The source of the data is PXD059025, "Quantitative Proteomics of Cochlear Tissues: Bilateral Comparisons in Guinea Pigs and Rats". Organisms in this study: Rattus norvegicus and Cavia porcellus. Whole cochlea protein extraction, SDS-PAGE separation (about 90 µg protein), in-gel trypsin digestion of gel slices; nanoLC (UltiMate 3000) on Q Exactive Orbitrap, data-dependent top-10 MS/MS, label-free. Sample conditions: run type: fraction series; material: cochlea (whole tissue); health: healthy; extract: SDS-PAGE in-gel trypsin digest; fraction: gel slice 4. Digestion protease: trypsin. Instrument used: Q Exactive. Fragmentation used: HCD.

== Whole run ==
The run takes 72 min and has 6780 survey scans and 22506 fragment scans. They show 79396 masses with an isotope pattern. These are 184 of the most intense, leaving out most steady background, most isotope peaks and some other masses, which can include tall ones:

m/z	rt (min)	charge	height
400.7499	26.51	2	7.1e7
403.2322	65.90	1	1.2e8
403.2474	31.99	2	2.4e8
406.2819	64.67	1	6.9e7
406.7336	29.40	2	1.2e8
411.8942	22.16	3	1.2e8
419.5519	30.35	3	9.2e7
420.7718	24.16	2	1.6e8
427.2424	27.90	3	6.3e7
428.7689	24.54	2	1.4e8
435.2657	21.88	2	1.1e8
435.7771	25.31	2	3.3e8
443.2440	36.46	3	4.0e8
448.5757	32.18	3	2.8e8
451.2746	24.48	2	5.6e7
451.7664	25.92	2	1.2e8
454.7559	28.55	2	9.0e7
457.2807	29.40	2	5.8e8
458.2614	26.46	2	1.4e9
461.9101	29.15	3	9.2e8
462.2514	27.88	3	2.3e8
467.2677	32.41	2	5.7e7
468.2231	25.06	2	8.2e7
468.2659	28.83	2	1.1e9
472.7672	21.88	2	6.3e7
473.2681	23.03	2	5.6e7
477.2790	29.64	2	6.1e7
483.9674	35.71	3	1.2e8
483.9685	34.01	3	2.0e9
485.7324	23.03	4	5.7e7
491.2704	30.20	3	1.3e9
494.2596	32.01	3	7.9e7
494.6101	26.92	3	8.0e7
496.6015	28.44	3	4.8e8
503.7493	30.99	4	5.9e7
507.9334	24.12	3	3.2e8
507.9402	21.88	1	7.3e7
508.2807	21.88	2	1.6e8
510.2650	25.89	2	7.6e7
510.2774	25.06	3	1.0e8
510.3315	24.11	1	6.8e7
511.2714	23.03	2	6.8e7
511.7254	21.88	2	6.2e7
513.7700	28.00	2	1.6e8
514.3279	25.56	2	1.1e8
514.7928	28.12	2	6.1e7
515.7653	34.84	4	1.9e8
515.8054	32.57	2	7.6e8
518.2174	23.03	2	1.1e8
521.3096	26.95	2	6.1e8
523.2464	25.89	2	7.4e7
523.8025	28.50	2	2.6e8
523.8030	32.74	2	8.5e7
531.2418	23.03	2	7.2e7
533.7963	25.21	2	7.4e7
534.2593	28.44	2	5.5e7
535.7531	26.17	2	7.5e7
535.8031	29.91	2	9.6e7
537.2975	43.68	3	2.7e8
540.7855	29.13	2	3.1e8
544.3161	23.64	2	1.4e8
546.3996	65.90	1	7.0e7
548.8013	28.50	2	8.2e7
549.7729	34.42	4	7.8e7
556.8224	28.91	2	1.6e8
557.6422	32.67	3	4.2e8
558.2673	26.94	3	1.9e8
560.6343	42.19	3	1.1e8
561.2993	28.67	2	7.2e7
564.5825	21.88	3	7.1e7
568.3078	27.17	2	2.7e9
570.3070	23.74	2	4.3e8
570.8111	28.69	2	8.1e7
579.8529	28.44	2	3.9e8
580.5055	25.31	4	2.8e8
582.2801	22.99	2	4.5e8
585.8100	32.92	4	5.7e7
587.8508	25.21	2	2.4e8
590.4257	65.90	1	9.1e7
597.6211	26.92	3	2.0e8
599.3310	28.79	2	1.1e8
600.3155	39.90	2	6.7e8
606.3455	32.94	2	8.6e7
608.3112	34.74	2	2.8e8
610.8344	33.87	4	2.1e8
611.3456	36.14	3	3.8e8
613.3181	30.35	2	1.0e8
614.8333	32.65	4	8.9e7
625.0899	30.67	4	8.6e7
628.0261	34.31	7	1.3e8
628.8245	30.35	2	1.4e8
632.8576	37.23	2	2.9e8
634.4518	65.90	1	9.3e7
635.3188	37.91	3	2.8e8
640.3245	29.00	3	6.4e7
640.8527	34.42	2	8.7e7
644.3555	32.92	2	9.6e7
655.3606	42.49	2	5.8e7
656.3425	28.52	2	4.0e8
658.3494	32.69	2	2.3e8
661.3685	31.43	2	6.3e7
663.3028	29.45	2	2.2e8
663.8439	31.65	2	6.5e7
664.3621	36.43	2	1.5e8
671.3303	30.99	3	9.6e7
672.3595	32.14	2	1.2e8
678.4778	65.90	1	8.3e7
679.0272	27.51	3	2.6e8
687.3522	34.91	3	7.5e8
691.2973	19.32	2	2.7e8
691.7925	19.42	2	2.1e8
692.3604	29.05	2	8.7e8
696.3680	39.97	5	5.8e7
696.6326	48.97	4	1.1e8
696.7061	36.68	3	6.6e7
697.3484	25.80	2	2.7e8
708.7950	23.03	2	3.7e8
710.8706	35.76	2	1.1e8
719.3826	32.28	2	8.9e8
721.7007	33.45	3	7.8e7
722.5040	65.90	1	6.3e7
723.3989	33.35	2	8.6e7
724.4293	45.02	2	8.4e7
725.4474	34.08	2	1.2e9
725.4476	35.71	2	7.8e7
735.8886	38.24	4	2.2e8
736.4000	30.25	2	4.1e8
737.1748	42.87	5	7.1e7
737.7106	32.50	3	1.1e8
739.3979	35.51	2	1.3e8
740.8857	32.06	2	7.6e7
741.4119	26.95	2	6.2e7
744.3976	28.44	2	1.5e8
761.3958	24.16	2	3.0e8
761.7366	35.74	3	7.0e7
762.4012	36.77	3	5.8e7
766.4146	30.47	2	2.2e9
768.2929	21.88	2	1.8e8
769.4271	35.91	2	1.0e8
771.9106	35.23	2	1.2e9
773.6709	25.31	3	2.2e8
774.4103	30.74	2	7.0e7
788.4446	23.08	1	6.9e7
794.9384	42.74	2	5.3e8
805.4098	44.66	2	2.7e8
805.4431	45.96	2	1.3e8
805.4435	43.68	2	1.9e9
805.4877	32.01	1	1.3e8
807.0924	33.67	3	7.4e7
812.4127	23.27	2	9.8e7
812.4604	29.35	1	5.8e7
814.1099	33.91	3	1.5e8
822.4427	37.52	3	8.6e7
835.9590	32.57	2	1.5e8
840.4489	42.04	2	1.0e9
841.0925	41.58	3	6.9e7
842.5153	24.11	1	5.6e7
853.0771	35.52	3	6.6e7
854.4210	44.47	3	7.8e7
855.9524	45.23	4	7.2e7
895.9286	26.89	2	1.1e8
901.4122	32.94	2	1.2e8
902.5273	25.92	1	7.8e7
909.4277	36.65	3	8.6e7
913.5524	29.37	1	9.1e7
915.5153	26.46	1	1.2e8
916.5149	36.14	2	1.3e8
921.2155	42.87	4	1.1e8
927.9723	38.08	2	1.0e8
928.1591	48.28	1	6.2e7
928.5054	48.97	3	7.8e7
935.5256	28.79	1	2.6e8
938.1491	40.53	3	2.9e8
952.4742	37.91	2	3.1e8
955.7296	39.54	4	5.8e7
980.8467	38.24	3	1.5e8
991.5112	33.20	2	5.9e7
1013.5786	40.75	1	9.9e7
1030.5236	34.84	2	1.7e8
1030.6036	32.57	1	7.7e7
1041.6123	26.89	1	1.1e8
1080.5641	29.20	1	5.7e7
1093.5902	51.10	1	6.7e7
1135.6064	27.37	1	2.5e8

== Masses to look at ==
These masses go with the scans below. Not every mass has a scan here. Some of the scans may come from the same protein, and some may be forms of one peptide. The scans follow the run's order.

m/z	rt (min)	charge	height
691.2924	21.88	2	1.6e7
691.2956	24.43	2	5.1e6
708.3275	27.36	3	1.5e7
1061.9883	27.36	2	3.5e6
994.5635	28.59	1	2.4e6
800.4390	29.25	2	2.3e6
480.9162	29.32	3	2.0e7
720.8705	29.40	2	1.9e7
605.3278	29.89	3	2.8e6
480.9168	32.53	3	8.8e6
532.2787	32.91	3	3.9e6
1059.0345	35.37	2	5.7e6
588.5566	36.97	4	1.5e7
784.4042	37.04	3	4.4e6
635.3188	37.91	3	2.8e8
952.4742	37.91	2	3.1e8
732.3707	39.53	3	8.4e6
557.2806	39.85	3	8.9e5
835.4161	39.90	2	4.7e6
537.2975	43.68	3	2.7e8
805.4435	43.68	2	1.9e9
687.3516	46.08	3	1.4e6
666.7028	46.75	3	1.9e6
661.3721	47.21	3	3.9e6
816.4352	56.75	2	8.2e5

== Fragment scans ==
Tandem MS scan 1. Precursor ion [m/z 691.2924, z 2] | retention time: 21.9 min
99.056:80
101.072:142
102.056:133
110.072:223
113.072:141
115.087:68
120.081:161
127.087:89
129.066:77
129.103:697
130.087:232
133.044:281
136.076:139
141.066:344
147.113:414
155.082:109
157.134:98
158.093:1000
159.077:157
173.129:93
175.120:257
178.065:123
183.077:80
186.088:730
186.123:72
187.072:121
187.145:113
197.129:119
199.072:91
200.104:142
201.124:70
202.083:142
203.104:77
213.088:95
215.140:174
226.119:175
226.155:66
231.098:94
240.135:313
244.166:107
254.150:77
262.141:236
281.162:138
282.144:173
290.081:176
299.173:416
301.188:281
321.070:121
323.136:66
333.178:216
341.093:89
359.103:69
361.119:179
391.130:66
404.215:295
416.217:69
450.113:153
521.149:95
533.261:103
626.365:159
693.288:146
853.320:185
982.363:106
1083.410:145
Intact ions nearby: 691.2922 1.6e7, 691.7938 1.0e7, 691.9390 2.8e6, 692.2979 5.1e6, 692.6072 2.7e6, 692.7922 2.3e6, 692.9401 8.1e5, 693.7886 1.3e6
Candidate: NALTEC[Carbamidomethyl]C[Carbamidomethyl]EAADK
Certainty: almost certain
Interpreted peaks:
102.056: imm(E)
129.103: y1-H2O
130.087: y1-NH3
133.044: imm(C(cam))
147.113: y1
158.093: a2
186.088: b2
262.141: y2
281.162: b3-H2O
282.144: b3-NH3
299.173: b3
333.178: y3
361.119: int C[Carbamidomethyl]EA
391.130: int TEC[Carbamidomethyl]
404.215: y4
450.113: int EC[Carbamidomethyl]C[Carbamidomethyl]
521.149: int C[Carbamidomethyl]C[Carbamidomethyl]EA
533.261: y5
693.288: y6
853.320: y7
982.363: y8
1083.410: y9

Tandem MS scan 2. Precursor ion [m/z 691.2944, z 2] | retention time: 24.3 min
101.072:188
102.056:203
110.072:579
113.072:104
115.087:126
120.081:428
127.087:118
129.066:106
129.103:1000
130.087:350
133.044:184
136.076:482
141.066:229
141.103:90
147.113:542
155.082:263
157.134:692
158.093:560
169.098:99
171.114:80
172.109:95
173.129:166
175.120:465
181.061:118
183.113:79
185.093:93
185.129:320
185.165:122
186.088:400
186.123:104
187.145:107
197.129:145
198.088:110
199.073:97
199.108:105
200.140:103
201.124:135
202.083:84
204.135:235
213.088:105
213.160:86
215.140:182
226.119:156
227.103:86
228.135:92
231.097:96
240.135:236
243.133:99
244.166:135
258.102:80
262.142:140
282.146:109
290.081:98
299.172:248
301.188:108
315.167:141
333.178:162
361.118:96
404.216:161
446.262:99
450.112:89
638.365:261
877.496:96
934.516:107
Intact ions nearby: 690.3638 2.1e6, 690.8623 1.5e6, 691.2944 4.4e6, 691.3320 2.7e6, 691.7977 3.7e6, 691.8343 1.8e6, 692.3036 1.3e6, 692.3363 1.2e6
Same precursor as scan 1, but 2 min later. Recurring here: that scan's b2, b3, y1, y2, y3 and y4.
Candidate: NALTEC[Carbamidomethyl]C[Carbamidomethyl]EAADK
Certainty: almost certain
Interpreted peaks:
102.056: imm(E)
129.103: y1-H2O
130.087: y1-NH3
133.044: imm(C(cam))
147.113: y1
158.093: a2
186.088: b2
262.142: y2
282.146: b3-NH3
299.172: b3
315.167: y3-H2O
333.178: y3
361.118: int C[Carbamidomethyl]EA
404.216: y4
450.112: int EC[Carbamidomethyl]C[Carbamidomethyl]

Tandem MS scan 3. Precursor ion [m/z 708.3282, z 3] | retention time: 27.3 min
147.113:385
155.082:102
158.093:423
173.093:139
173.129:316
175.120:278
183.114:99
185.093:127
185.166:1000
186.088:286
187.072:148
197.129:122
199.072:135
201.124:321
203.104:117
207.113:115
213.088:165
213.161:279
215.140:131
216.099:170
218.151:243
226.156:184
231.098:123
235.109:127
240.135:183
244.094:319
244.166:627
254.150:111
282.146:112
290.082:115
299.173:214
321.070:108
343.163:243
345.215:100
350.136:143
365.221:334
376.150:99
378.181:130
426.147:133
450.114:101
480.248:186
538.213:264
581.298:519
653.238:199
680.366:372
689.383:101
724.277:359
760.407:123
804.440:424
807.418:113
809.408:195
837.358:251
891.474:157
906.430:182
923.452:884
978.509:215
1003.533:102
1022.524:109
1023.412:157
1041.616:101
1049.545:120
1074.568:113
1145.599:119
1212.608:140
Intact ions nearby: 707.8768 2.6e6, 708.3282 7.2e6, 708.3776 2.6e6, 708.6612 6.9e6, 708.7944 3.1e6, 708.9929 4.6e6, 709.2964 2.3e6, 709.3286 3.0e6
Compared with scan 2, the neutral mass is about 741.39 Da heavier. The peaks in common include scan 2's b2, b3 and y1. Shifted by that mass: that scan's y2 to 1003.533 (y9 here), y3 to 1074.568 (y10 here), y4 to 1145.599 (y11 here).
Candidate: NALTEC[Carbamidomethyl]C[Carbamidomethyl]EAADKAAC[Carbamidomethyl]LTPK
Certainty: almost certain
Interpreted peaks:
147.113: y1
158.093: a2
186.088: b2
226.156: y2-H2O
244.166: y2
282.146: b3-NH3
299.173: b3
345.215: y3
760.407: y7
1003.533: y9
1074.568: y10
1145.599: y11
Further peaks fit a co-eluting peptide: TVYASSPGGAFVTR, charge 2, m/z 706.87; its peaks: y1 175.120, b2 201.124, y8 804.440, y9 891.474, y10 978.509, y11 1049.545, y12 1212.608

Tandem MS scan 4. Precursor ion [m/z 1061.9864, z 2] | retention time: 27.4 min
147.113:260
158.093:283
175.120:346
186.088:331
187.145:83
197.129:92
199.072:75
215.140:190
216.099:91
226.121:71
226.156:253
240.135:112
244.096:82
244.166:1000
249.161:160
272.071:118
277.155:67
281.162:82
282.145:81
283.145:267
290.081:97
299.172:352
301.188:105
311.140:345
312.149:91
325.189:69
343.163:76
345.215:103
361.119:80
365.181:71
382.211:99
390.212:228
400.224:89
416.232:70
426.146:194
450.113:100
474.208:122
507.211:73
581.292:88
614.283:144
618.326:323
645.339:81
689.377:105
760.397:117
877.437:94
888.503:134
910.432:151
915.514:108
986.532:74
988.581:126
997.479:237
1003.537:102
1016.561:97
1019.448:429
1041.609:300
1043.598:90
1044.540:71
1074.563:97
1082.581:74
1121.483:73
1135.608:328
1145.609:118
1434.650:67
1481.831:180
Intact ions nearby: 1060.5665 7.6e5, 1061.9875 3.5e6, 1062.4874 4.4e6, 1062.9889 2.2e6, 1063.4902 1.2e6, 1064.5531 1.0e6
Same neutral mass as scan 3, at another charge and at about the same time. The peaks in common include scan 3's b3, y1, y2, y3, y7, y9, y10 and y11.
Candidate: NALTEC[Carbamidomethyl]C[Carbamidomethyl]EAADKAAC[Carbamidomethyl]LTPK
Certainty: almost certain
Interpreted peaks:
147.113: y1
158.093: a2
186.088: b2
226.156: y2-H2O
244.166: y2
281.162: b3-H2O
282.145: b3-NH3
299.172: b3
345.215: y3
361.119: int C[Carbamidomethyl]EA
382.211: b4-H2O
400.224: b4
450.113: int EC[Carbamidomethyl]C[Carbamidomethyl]
618.326: y5
689.377: y6
760.397: y7
888.503: y8
1003.537: y9
1074.563: y10
1145.609: y11
1434.650: y13

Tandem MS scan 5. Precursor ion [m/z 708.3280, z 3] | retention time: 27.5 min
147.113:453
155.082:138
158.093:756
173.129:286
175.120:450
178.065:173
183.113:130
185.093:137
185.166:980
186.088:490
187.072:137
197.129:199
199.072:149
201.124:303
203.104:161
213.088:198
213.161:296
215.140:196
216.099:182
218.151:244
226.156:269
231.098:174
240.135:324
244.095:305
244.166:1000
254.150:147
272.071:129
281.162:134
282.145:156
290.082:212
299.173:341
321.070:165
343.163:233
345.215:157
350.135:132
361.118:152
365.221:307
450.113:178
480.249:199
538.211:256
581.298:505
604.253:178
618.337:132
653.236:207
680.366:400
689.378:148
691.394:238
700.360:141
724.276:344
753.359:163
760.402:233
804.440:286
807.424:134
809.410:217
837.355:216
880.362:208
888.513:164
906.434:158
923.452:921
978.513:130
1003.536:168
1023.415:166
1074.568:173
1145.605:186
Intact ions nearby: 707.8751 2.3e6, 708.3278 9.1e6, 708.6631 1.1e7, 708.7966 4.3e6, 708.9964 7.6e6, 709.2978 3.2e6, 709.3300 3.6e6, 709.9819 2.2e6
Same precursor as scan 3 and at about the same time. Recurring here: that scan's b3, y1, y2, y3, y7, y9, y10 and y11.
Candidate: NALTEC[Carbamidomethyl]C[Carbamidomethyl]EAADKAAC[Carbamidomethyl]LTPK
Certainty: almost certain
Interpreted peaks:
147.113: y1
158.093: a2
186.088: b2
226.156: y2-H2O
244.166: y2
281.162: b3-H2O
282.145: b3-NH3
299.173: b3
345.215: y3
361.118: int C[Carbamidomethyl]EA
450.113: int EC[Carbamidomethyl]C[Carbamidomethyl]
618.337: y5
689.378: y6
760.402: y7
888.513: y8
1003.536: y9
1074.568: y10
1145.605: y11

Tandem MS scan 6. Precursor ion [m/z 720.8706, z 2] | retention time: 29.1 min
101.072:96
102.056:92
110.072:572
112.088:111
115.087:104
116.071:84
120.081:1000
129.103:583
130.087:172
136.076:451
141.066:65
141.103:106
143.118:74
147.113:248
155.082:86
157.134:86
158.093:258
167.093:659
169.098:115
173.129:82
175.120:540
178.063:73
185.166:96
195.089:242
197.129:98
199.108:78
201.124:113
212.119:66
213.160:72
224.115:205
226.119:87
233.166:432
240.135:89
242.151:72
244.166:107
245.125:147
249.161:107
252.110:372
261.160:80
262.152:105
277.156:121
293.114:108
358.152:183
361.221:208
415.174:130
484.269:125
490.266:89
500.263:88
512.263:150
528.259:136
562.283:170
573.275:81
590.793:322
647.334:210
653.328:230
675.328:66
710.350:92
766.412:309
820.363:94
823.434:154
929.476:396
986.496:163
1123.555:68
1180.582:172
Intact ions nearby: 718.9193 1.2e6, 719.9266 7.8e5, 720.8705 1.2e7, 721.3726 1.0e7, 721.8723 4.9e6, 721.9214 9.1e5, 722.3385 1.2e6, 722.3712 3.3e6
Candidate: FIGH[Carbamidomethyl]YLYEVSR
Certainty: highly likely
Interpreted peaks:
102.056: imm(E)
110.072: imm(H)
112.088: imm(R-NH3)
120.081: imm(F)
136.076: imm(Y)
158.093: y1-NH3
175.120: y1
224.115: int GH[Carbamidomethyl]-CO
233.166: a2
245.125: y2-NH3
249.161: int YL-CO
252.110: int GH[Carbamidomethyl]
261.160: b2
262.152: y2
277.156: int YL
293.114: int YE
358.152: int H[Carbamidomethyl]Y
361.221: y3
415.174: int GH[Carbamidomethyl]Y
484.269: a4
490.266: y4
512.263: b4
528.259: int IGH[Carbamidomethyl]Y
562.283: y8^2+
590.793: y9^2+
647.334: y10^2+
653.328: y5
675.328: b5
766.412: y6
929.476: y7
1123.555: y8
1180.582: y9

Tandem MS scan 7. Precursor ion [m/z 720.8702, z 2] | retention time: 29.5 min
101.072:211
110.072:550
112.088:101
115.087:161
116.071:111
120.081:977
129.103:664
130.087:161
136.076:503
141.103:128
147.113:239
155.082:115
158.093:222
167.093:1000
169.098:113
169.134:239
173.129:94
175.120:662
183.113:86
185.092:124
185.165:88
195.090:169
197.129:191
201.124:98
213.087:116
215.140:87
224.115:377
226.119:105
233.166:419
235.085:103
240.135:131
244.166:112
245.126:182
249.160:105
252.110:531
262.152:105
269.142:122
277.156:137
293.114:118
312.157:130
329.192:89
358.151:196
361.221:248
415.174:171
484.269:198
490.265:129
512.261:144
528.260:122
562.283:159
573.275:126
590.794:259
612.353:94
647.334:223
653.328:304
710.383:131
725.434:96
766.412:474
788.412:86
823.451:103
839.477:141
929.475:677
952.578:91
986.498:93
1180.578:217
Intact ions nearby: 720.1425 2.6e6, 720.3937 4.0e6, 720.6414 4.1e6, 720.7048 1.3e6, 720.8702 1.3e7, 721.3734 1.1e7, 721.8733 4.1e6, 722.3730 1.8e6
Same precursor as scan 6 and at about the same time. Shared peaks include scan 6's y4, y5, y6, y7, y8^2+, y9, y9^2+ and y10^2+.
Candidate: FIGH[Carbamidomethyl]YLYEVSR
Certainty: highly likely
Interpreted peaks:
110.072: imm(H)
112.088: imm(R-NH3)
120.081: imm(F)
136.076: imm(Y)
158.093: y1-NH3
175.120: y1
224.115: int GH[Carbamidomethyl]-CO
233.166: a2
245.126: y2-NH3
249.160: int YL-CO
252.110: int GH[Carbamidomethyl]
262.152: y2
277.156: int YL
293.114: int YE
358.151: int H[Carbamidomethyl]Y
361.221: y3
415.174: int GH[Carbamidomethyl]Y
484.269: a4
490.265: y4
512.261: b4
528.260: int IGH[Carbamidomethyl]Y
562.283: y8^2+
590.794: y9^2+
647.334: y10^2+
653.328: y5
766.412: y6
788.412: b6
929.475: y7
1180.578: y9

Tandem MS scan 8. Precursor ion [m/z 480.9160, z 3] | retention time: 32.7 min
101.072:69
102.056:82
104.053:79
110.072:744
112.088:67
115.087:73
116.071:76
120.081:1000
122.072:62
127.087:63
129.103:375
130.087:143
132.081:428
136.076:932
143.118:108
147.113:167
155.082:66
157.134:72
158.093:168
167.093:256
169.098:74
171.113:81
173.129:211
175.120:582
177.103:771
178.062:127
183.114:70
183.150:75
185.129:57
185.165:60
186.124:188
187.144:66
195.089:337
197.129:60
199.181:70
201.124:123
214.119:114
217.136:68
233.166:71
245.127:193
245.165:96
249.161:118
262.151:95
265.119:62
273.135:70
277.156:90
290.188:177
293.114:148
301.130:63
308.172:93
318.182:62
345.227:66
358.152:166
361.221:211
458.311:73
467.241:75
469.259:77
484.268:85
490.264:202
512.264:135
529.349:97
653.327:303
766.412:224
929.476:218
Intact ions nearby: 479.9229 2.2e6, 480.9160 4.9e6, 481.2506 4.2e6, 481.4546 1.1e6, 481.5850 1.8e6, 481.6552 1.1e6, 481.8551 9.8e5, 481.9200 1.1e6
The same neutral mass as scan 7, in a different charge state, but 3 min later. A modification may sit on another residue here, which would move the fragments between the two sites. The peaks in common include scan 7's b4, y1, y2, y3, y4, y5, y6 and y7.
Candidate: [Carbamidomethyl]-FIGHYLYEVSR
Certainty: more likely than not
Close rivals: FIGH[Carbamidomethyl]YLYEVSR [less likely]
Interpreted peaks for the leading candidate:
102.056: imm(E)
110.072: imm(H)
112.088: imm(R-NH3)
120.081: imm(F)
136.076: imm(Y)
143.118: int IG-CO
158.093: y1-NH3
167.093: int GH-CO
171.113: int IG
175.120: y1
177.103: a1
195.089: int GH
245.127: y2-NH3
249.161: int YL-CO
262.151: y2
265.119: int YE-CO
273.135: int HY-CO
277.156: int YL
290.188: a2
293.114: int YE
301.130: int HY
308.172: int IGH
318.182: b2
358.152: int GHY
361.221: y3
467.241: b7-H2O^2+
484.268: a4
490.264: y4
512.264: b4
653.327: y5
766.412: y6
929.476: y7

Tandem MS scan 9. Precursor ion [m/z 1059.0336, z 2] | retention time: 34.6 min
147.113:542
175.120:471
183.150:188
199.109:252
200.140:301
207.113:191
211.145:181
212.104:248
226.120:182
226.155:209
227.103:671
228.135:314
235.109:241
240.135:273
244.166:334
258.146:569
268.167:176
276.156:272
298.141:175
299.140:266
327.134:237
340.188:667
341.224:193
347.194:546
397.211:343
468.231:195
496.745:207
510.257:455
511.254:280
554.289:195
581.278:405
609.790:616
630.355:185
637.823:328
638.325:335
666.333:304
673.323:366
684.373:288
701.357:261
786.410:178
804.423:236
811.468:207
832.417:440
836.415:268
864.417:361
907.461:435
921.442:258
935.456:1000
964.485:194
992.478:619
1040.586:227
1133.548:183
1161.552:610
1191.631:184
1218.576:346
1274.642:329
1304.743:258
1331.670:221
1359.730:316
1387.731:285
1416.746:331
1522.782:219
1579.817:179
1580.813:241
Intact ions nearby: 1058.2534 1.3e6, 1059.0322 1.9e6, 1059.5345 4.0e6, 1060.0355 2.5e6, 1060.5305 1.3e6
Candidate: RHPYFYAPE[Carbamidomethyl]LLYYAEK
Certainty: more likely than not
Interpreted peaks:
147.113: y1
258.146: y2-H2O
276.156: y2
347.194: y3
397.211: int PE[Carbamidomethyl]L
510.257: y4
511.254: int LYYA
554.289: b4
609.790: b9^2+
666.333: b10^2+
673.323: y5
701.357: b5
786.410: y6
864.417: b6
907.461: a7
935.456: b7
1218.576: b9
1331.670: b10

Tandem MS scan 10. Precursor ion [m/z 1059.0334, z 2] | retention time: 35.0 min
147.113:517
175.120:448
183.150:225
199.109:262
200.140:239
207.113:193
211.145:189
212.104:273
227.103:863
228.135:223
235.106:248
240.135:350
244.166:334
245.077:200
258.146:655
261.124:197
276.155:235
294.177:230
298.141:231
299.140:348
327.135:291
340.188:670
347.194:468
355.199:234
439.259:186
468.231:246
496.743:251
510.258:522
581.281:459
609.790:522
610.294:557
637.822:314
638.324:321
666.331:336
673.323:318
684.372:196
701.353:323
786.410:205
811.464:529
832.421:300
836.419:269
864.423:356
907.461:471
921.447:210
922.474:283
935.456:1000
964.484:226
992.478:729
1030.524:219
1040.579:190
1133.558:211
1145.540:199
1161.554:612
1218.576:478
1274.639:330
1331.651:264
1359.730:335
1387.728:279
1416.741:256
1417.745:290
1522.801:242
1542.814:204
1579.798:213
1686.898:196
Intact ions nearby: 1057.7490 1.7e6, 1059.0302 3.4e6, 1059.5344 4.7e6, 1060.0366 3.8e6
Candidate: no reliable match

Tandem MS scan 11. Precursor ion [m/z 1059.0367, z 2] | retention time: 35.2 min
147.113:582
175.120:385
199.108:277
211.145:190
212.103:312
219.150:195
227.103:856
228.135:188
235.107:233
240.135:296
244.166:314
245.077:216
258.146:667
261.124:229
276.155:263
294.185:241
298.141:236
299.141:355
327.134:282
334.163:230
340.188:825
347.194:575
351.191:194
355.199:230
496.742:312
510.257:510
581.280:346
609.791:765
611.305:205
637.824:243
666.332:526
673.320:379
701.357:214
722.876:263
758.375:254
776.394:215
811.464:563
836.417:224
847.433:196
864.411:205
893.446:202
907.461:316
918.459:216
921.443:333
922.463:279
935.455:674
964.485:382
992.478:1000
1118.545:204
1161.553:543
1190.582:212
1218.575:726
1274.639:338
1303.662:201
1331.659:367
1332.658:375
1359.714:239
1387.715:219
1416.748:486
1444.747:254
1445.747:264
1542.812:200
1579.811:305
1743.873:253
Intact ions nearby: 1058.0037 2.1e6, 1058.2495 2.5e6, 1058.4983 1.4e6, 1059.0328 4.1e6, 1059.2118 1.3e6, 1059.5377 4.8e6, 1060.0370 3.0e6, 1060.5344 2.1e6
Candidate: RH[Carbamidomethyl]PYFYAPELLYYAEK
Certainty: more likely than not
Interpreted peaks:
147.113: y1
258.146: y2-H2O
276.155: y2
298.141: int APE
334.163: b2-NH3
340.188: int PEL
347.194: y3
351.191: b2
510.257: y4
609.791: b9^2+
611.305: b4
666.332: b10^2+
673.320: y5
722.876: b11^2+
758.375: b5
893.446: a6
921.443: b6
964.485: a7
992.478: b7
1190.582: a9
1218.575: b9
1303.662: a10
1331.659: b10
1332.658: b10 iso1
1416.748: a11
1444.747: b11
1445.747: b11 iso1

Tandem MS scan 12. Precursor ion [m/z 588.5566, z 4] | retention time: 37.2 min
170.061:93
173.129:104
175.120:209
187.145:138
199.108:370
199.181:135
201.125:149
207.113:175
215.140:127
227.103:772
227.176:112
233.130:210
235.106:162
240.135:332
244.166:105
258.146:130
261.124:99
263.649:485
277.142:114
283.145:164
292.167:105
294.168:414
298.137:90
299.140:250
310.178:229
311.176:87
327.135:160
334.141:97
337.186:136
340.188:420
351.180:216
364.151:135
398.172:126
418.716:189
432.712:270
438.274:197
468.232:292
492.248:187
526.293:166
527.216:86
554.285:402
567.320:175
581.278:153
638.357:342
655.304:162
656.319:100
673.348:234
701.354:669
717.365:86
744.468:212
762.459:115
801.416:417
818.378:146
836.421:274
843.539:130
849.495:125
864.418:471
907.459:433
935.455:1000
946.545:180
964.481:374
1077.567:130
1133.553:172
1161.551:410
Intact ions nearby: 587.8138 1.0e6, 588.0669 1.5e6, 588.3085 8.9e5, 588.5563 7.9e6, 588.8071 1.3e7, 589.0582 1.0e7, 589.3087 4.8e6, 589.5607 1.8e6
Candidate: RHPYFYAPELLYYAEKYK
Certainty: almost certain
Interpreted peaks:
199.108: int PE-CO
199.181: int LL-CO
227.103: int PE
227.176: int LL
233.130: int PY-CO
240.135: int EK-H2O
258.146: int EK
261.124: int PY
277.142: b2-NH3
292.167: y2-H2O
294.168: b2
299.140: int YY-CO
310.178: y2
327.135: int YY
340.188: int PEL
351.180: b5^2+
364.151: int YAE
398.172: int YYA
432.712: b6^2+
438.274: y3
468.232: b7^2+
492.248: int YAEK
526.293: a4
527.216: int YYAE
554.285: b4
567.320: y4
581.278: b9^2+
638.357: y5
701.354: b5
801.416: y6
836.421: a6
864.418: b6
907.459: a7
935.455: b7
964.481: y7
1077.567: y8
1133.553: a9
1161.551: b9

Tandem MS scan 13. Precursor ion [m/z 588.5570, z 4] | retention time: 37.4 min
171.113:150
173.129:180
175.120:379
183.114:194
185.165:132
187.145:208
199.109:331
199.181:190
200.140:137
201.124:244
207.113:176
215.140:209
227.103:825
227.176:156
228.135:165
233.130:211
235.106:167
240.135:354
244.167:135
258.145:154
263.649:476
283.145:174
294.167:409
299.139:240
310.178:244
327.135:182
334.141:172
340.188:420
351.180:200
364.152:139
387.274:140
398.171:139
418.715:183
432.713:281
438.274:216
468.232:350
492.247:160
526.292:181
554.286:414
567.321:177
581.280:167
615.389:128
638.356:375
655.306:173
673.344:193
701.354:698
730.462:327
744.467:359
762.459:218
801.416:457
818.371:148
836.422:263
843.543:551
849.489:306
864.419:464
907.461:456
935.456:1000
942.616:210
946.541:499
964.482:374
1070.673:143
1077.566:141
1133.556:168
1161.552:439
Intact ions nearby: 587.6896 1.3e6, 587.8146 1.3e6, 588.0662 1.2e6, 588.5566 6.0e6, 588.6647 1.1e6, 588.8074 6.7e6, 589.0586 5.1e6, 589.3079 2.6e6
The same precursor as scan 12 and at about the same time. Shared peaks include scan 12's b9^2+, y2, y3, y4, y5, y6, y7 and y8.
Candidate: RHPYFYAPELLYYAEKYK
Certainty: almost certain
Interpreted peaks:
294.167: b2
310.178: y2
340.188: int PEL
351.180: b5^2+
364.152: int YAE
398.171: int YYA
432.713: b6^2+
438.274: y3
468.232: b7^2+
492.247: int YAEK
526.292: a4
554.286: b4
567.321: y4
581.280: b9^2+
638.356: y5
701.354: b5
801.416: y6
836.422: a6
864.419: b6
907.461: a7
935.456: b7
964.482: y7
1077.566: y8
1133.556: a9
1161.552: b9

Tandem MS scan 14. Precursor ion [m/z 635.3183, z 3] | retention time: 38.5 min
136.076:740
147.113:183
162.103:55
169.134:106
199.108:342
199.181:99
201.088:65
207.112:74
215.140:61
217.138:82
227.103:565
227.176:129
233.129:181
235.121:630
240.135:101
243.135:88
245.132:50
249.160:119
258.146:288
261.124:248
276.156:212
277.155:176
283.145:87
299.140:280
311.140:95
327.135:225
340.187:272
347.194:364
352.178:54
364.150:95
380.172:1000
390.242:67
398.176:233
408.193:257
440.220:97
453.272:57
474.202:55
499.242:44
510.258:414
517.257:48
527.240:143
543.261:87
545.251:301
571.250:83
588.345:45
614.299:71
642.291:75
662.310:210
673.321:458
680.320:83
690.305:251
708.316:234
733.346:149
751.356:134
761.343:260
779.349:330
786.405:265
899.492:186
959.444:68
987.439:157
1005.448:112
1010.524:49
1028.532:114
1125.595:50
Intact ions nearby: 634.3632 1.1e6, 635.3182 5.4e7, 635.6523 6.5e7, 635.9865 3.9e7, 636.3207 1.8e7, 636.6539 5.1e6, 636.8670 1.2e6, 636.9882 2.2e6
Candidate: HPYFYAPELLYYAEK
Certainty: almost certain
Interpreted peaks:
136.076: imm(Y)
147.113: y1
199.108: int PE-CO
199.181: int LL-CO
201.088: int AE
215.140: int EL-CO
227.103: int PE
227.176: int LL
233.129: int PY-CO
235.121: b2
243.135: int EL
249.160: int LY-CO
258.146: y2-H2O
261.124: int PY
276.156: y2
277.155: int LY
283.145: int YF-CO
299.140: int YY-CO
311.140: int YF
327.135: int YY
340.187: int PEL
347.194: y3
364.150: int YAE
380.172: b3-H2O
390.242: int LLY
408.193: int PYF
440.220: int LYY
453.272: int PELL
474.202: int YFY
510.258: y4
517.257: a4
527.240: b4-H2O
545.251: b4
642.291: int PYFYA
673.321: y5
680.320: a5
690.305: b5-H2O
708.316: b5
751.356: a6
761.343: b6-H2O
779.349: b6
786.405: y6
899.492: y7
987.439: b8-H2O
1005.448: b8
1010.524: y8-H2O
1028.532: y8
1125.595: y9

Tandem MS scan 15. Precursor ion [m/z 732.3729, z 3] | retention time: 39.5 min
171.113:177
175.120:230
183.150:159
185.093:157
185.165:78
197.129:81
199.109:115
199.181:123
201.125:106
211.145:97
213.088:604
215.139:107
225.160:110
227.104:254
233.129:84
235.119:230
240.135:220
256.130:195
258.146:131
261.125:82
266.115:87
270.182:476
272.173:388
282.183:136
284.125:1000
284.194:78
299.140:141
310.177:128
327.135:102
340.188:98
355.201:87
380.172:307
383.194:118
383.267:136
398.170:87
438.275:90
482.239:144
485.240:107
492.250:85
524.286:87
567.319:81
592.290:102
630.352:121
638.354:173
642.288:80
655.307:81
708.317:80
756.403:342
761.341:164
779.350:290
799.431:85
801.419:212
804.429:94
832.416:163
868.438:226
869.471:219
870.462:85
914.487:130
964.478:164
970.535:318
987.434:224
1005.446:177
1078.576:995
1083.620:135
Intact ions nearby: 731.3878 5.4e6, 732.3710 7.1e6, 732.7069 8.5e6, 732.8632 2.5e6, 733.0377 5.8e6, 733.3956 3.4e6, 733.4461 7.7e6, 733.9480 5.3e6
Against scan 12, the neutral mass is about 156.10 Da lighter. Shared peaks include scan 12's y2, y3, y4, y5, y6 and y7. Moved by the same mass: scan 12's b6 to 708.317 (b5 here), b7 to 779.350 (b6 here), b9 to 1005.446 (b8 here).
Candidate: HPYFYAPELLYYAEKYK
Certainty: almost certain
Interpreted peaks:
235.119: b2
310.177: y2
380.172: b3-H2O
438.275: y3
567.319: y4
638.354: y5
708.317: b5
761.341: b6-H2O
779.350: b6
801.419: y6
964.478: y7
987.434: b8-H2O
1005.446: b8

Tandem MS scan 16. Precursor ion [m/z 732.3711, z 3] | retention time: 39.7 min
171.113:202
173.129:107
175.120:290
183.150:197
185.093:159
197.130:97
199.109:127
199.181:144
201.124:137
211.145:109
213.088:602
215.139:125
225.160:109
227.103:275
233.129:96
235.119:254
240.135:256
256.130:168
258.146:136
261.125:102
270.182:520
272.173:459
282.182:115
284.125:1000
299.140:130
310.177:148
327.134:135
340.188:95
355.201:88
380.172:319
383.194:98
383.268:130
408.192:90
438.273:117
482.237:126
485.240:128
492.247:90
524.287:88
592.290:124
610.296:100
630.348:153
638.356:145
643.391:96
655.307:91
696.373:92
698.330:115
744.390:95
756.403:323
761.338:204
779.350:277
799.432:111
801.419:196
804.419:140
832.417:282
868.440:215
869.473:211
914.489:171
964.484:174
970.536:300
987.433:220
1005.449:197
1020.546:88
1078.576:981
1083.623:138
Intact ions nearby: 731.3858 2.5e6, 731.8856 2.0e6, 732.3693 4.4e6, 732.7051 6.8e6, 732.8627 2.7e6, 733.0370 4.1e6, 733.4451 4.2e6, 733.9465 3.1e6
The same precursor as scan 15 and at about the same time. The peaks in common include scan 15's b2, b6, b8, y2, y3, y5, y6 and y7.
Candidate: HPYFYAPELLYYAEKYK
Certainty: almost certain
Interpreted peaks:
235.119: b2
310.177: y2
380.172: b3-H2O
438.273: y3
638.356: y5
744.390: y12^2+
761.338: b6-H2O
779.350: b6
801.419: y6
964.484: y7
987.433: b8-H2O
1005.449: b8

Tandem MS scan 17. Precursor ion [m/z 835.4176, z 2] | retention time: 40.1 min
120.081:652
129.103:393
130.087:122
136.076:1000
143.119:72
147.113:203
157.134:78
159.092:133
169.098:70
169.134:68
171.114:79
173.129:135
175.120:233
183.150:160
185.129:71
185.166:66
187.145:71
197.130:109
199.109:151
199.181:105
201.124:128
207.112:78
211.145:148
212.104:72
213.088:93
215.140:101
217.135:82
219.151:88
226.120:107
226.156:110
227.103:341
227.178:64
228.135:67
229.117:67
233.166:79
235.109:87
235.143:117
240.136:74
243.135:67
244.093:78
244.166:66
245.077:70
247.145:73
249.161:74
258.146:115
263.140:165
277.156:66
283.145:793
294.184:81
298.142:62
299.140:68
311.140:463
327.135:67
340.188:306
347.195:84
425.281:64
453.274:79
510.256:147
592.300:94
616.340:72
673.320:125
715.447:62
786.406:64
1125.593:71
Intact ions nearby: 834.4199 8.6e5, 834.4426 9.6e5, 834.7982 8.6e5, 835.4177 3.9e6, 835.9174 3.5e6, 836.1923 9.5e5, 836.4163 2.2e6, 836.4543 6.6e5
Relative to scan 14, this peptide measures about 234.11 Da lighter. Recurring here: scan 14's y1, y3, y4, y5, y6 and y9. Moved by the same mass: that scan's b4 to 311.140 (b2 here).
Candidate: YFYAPELLYYAEK
Certainty: almost certain
Interpreted peaks:
120.081: imm(F)
129.103: y1-H2O
130.087: y1-NH3
136.076: imm(Y)
147.113: y1
169.098: int AP
199.109: int PE-CO
199.181: int LL-CO
207.112: int YA-CO
215.140: int EL-CO
227.103: int PE
227.178: int LL
235.109: int YA
243.135: int EL
249.161: int LY-CO
258.146: y2-H2O
277.156: int LY
283.145: a2
298.142: int APE
299.140: int YY-CO
311.140: b2
327.135: int YY
340.188: int PEL
347.195: y3
453.274: int PELL
510.256: y4
616.340: int PELLY
673.320: y5
786.406: y6
1125.593: y9

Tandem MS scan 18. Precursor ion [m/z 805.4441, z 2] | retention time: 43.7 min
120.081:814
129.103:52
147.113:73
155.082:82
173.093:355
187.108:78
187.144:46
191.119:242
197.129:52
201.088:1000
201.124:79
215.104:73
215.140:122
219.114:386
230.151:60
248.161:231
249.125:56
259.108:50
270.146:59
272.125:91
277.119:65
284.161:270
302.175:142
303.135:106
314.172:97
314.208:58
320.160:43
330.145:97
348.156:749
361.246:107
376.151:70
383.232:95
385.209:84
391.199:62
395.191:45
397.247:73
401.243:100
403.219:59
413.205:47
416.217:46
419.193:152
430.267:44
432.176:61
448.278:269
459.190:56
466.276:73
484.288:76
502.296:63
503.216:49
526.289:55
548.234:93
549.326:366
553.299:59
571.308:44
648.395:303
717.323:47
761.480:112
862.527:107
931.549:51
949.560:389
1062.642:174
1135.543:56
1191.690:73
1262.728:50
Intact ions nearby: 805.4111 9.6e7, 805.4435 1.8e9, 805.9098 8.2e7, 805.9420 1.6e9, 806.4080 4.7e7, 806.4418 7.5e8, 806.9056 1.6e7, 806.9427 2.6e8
Candidate: AEFAEISTIVTSLTK
Certainty: almost certain
Interpreted peaks:
120.081: imm(F)
129.103: y1-H2O
147.113: y1
173.093: a2
187.144: int TI-CO
191.119: int FA-CO
197.129: int TI-H2O
201.088: b2
201.124: int IS
215.140: int TI
219.114: int FA
230.151: y2-H2O
248.161: y2
249.125: int EF-CO
259.108: int EF-H2O
277.119: int EF
314.172: int AEI
314.208: int TIV
320.160: a3
330.145: b3-H2O
348.156: b3
361.246: y3
391.199: a4
401.243: int STIV
403.219: int TSLT
419.193: b4
430.267: y4-H2O
448.278: y4
466.276: y9-H2O^2+
548.234: b5
549.326: y5
648.395: y6
761.480: y7
862.527: y8
931.549: y9-H2O
949.560: y9
1062.642: y10
1191.690: y11
1262.728: y12

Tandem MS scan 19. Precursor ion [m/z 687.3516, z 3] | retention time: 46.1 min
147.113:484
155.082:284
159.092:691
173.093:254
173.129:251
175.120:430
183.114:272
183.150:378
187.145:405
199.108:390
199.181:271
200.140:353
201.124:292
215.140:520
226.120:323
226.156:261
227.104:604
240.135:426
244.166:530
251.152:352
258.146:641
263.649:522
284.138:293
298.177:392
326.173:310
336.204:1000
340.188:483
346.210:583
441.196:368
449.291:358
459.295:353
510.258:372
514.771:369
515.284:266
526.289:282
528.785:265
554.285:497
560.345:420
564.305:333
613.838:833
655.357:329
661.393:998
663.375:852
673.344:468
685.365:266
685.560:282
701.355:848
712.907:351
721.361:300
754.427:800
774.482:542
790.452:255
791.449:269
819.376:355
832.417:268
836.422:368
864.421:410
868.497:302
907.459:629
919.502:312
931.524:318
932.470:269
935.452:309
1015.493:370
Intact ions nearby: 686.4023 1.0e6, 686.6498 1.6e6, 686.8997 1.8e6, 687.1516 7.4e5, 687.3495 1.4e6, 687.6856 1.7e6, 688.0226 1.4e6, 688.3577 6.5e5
Against scan 14, the neutral mass is about 156.10 Da heavier. Shared peaks include that scan's y1 and y4. Shifted by that mass: scan 14's b4 to 701.355 (b5 here), b5 to 864.421 (b6 here), b6 to 935.452 (b7 here).
Candidate: RHPYFYAPELLYYAEK
Certainty: highly likely
Interpreted peaks:
147.113: y1
258.146: y2-H2O
510.258: y4
514.771: y8^2+
526.289: a4
554.285: b4
685.365: b11-H2O^2+
701.355: b5
836.422: a6
864.421: b6
907.459: a7
935.452: b7

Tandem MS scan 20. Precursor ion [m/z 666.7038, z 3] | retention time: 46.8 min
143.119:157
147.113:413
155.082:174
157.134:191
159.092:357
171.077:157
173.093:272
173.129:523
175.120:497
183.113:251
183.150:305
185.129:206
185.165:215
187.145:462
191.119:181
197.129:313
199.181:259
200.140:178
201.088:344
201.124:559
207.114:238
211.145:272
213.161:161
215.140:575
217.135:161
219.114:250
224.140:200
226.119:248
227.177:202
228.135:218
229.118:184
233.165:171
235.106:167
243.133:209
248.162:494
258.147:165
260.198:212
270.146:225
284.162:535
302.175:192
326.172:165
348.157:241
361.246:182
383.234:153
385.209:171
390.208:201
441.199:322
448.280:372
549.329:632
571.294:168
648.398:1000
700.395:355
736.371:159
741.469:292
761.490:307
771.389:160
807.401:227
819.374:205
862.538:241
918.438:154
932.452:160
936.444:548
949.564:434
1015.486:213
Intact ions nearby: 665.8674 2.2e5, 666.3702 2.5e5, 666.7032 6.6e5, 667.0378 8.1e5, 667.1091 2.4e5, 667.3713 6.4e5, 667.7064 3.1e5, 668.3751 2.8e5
Compared with scan 18, this peptide measures about 388.22 Da heavier. Recurring here: that scan's y2, y3, y4, y5, y6, y7, y8 and y9. Shifted by that mass: that scan's b3 to 736.371 (b6 here), b4 to 807.401 (b7 here), b5 to 936.444 (b8 here).
Candidate: FP[Oxidation]KAEFAEISTIVTSLTK
Certainty: more likely than not
Interpreted peaks:
147.113: y1
248.162: y2
284.162: int IST-H2O
302.175: int IST
348.157: int AEF
361.246: y3
448.280: y4
549.329: y5
571.294: b5-H2O
648.398: y6
736.371: b6
761.490: y7
807.401: b7
862.538: y8
918.438: b8-H2O
936.444: b8
949.564: y9

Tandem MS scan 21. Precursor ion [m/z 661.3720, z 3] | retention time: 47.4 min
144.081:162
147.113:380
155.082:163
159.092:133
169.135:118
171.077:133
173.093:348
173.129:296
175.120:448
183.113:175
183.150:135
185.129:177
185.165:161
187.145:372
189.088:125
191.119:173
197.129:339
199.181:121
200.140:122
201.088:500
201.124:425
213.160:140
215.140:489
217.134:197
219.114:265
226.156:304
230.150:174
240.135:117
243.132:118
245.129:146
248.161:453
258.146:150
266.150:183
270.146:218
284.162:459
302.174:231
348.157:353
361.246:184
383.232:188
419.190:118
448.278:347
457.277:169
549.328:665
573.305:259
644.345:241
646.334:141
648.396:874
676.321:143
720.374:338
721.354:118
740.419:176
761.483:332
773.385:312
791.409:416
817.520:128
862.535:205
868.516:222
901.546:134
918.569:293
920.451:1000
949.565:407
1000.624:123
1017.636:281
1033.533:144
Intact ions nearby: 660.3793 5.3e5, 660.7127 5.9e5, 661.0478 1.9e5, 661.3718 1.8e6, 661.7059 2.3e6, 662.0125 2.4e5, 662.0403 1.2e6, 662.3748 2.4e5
Compared with scan 18, this peptide measures about 372.22 Da heavier. The peaks in common include scan 18's y2, y3, y4, y5, y6, y7, y8 and y9. Shifted by that mass: that scan's b2 to 573.305 (b5 here), b3 to 720.374 (b6 here), b4 to 791.409 (b7 here), b5 to 920.451 (b8 here).
Candidate: FPKAEFAEISTIVTSLTK
Certainty: almost certain
Interpreted peaks:
147.113: y1
171.077: int ST-H2O
173.093: int AE-CO
173.129: int IS-CO
183.113: int IS-H2O
185.165: int IV-CO
187.145: int TI-CO
189.088: int ST
191.119: int FA-CO
197.129: int TI-H2O
200.140: int KA
201.088: int AE
201.124: int IS
213.160: int IV
215.140: int TI
217.134: a2
219.114: int FA
226.156: int PK
230.150: y2-H2O
245.129: b2
248.161: y2
284.162: int IST-H2O
302.174: int IST
348.157: int AEF
361.246: y3
448.278: y4
549.328: y5
573.305: b5
644.345: int PKAEFA
648.396: y6
720.374: b6
761.483: y7
791.409: b7
862.535: y8
920.451: b8
949.565: y9
1033.533: b9

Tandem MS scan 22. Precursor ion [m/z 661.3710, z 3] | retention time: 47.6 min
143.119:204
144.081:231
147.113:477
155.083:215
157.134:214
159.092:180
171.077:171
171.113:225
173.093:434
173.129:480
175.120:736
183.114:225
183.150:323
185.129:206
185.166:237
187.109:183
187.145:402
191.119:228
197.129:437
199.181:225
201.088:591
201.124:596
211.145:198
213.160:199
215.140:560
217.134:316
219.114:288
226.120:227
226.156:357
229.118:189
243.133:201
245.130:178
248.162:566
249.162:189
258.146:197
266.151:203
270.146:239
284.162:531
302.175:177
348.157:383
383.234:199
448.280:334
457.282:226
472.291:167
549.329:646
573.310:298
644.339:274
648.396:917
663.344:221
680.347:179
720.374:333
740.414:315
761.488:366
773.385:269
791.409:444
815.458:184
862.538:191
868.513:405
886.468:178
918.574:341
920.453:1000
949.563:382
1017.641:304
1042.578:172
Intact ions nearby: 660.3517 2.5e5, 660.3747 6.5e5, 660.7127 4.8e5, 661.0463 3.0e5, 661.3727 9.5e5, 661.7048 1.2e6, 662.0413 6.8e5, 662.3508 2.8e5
The same precursor as scan 21 and at about the same time. The peaks in common include scan 21's y1, y2, y4, y5, y6, y7, y8 and y9.
Candidate: FPKAEFAEISTIVTSLTK
Certainty: almost certain
Interpreted peaks:
147.113: y1
217.134: a2
245.130: b2
248.162: y2
284.162: int IST-H2O
302.175: int IST
348.157: int AEF
448.280: y4
549.329: y5
573.310: b5
648.396: y6
720.374: b6
761.488: y7
791.409: b7
862.538: y8
920.453: b8
949.563: y9

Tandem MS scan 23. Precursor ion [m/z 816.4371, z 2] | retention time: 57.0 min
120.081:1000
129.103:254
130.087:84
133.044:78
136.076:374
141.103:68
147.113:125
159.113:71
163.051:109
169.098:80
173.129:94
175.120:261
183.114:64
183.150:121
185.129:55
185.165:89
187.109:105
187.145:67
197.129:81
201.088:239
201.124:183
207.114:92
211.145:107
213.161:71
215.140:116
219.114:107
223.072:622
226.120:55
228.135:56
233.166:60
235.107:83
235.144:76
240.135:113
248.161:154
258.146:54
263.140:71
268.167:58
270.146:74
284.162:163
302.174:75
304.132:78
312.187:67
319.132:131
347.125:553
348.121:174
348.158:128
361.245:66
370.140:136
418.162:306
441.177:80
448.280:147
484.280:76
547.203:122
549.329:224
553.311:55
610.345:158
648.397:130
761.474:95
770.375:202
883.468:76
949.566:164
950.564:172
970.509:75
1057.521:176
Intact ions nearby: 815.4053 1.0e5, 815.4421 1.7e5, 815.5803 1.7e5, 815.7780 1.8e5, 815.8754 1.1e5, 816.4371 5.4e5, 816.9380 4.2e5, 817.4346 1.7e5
Compared with scan 18, the neutral mass is about 21.99 Da heavier. The peaks in common include that scan's y1, y2, y3, y4, y5, y6, y7 and y9. Shifted by that mass: scan 18's b2 to 223.072, b3 to 370.140, b4 to 441.177.
Candidate: AEFAEISTIVTSLTK with a sodium ion in place of a proton (+21.982 Da); the site is not settled
Certainty: highly likely
Interpreted peaks:
120.081: imm(F)
129.103: y1-H2O
130.087: y1-NH3
147.113: y1
223.072: b2
248.161: y2
284.162: int IST-H2O
302.174: int IST
348.158: int FAE
361.245: y3
370.140: b3
441.177: b4
448.280: y4
549.329: y5
648.397: y6
761.474: y7
949.566: y9
950.564: y9 iso1

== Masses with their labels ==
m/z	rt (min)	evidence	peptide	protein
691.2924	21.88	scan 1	NALTEC[Carbamidomethyl]C[Carbamidomethyl]EAADK	ALB
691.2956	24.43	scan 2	NALTEC[Carbamidomethyl]C[Carbamidomethyl]EAADK	ALB
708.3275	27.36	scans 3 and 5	NALTEC[Carbamidomethyl]C[Carbamidomethyl]EAADKAAC[Carbamidomethyl]LTPK	ALB
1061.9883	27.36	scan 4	NALTEC[Carbamidomethyl]C[Carbamidomethyl]EAADKAAC[Carbamidomethyl]LTPK	ALB
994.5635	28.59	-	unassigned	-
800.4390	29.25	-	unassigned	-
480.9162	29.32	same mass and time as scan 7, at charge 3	FIGH[Carbamidomethyl]YLYEVSR	ALB
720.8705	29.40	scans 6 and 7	FIGH[Carbamidomethyl]YLYEVSR	ALB
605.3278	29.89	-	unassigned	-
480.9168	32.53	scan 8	[Carbamidomethyl]-FIGHYLYEVSR (uncertain)	ALB, if the peptide is right
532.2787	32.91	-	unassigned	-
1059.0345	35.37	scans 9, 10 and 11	RHPYFYAPE[Carbamidomethyl]LLYYAEK (uncertain)	ALB, if the peptide is right
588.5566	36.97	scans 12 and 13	RHPYFYAPELLYYAEKYK	ALB
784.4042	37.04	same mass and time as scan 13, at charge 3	RHPYFYAPELLYYAEKYK	ALB
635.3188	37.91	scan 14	HPYFYAPELLYYAEK	ALB
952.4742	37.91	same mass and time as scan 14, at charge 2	HPYFYAPELLYYAEK	ALB
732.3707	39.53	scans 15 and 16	HPYFYAPELLYYAEKYK	ALB
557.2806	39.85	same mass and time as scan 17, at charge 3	YFYAPELLYYAEK	ALB
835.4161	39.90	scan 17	YFYAPELLYYAEK	ALB
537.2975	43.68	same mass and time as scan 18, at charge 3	AEFAEISTIVTSLTK	ALB
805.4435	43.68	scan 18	AEFAEISTIVTSLTK	ALB
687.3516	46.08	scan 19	RHPYFYAPELLYYAEK	ALB
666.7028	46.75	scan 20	FP[Oxidation]KAEFAEISTIVTSLTK (uncertain)	ALB, if the peptide is right
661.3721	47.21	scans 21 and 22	FPKAEFAEISTIVTSLTK	ALB
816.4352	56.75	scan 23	AEFAEISTIVTSLTK with a sodium ion in place of a proton (+21.982 Da) (unlocalised)	ALB

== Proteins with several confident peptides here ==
- Scans 1, 2, 3, 4, 5, 6, 7, 12, 13, 14, 15, 16, 17, 18, 19, 21, 22 and 23: 10 peptides of Albumin (ALB, Q6WDN9). These scans cover residues 158-205 and 247-264 of its 608 residues. Scans 8, 9, 11 and 20 may belong here too.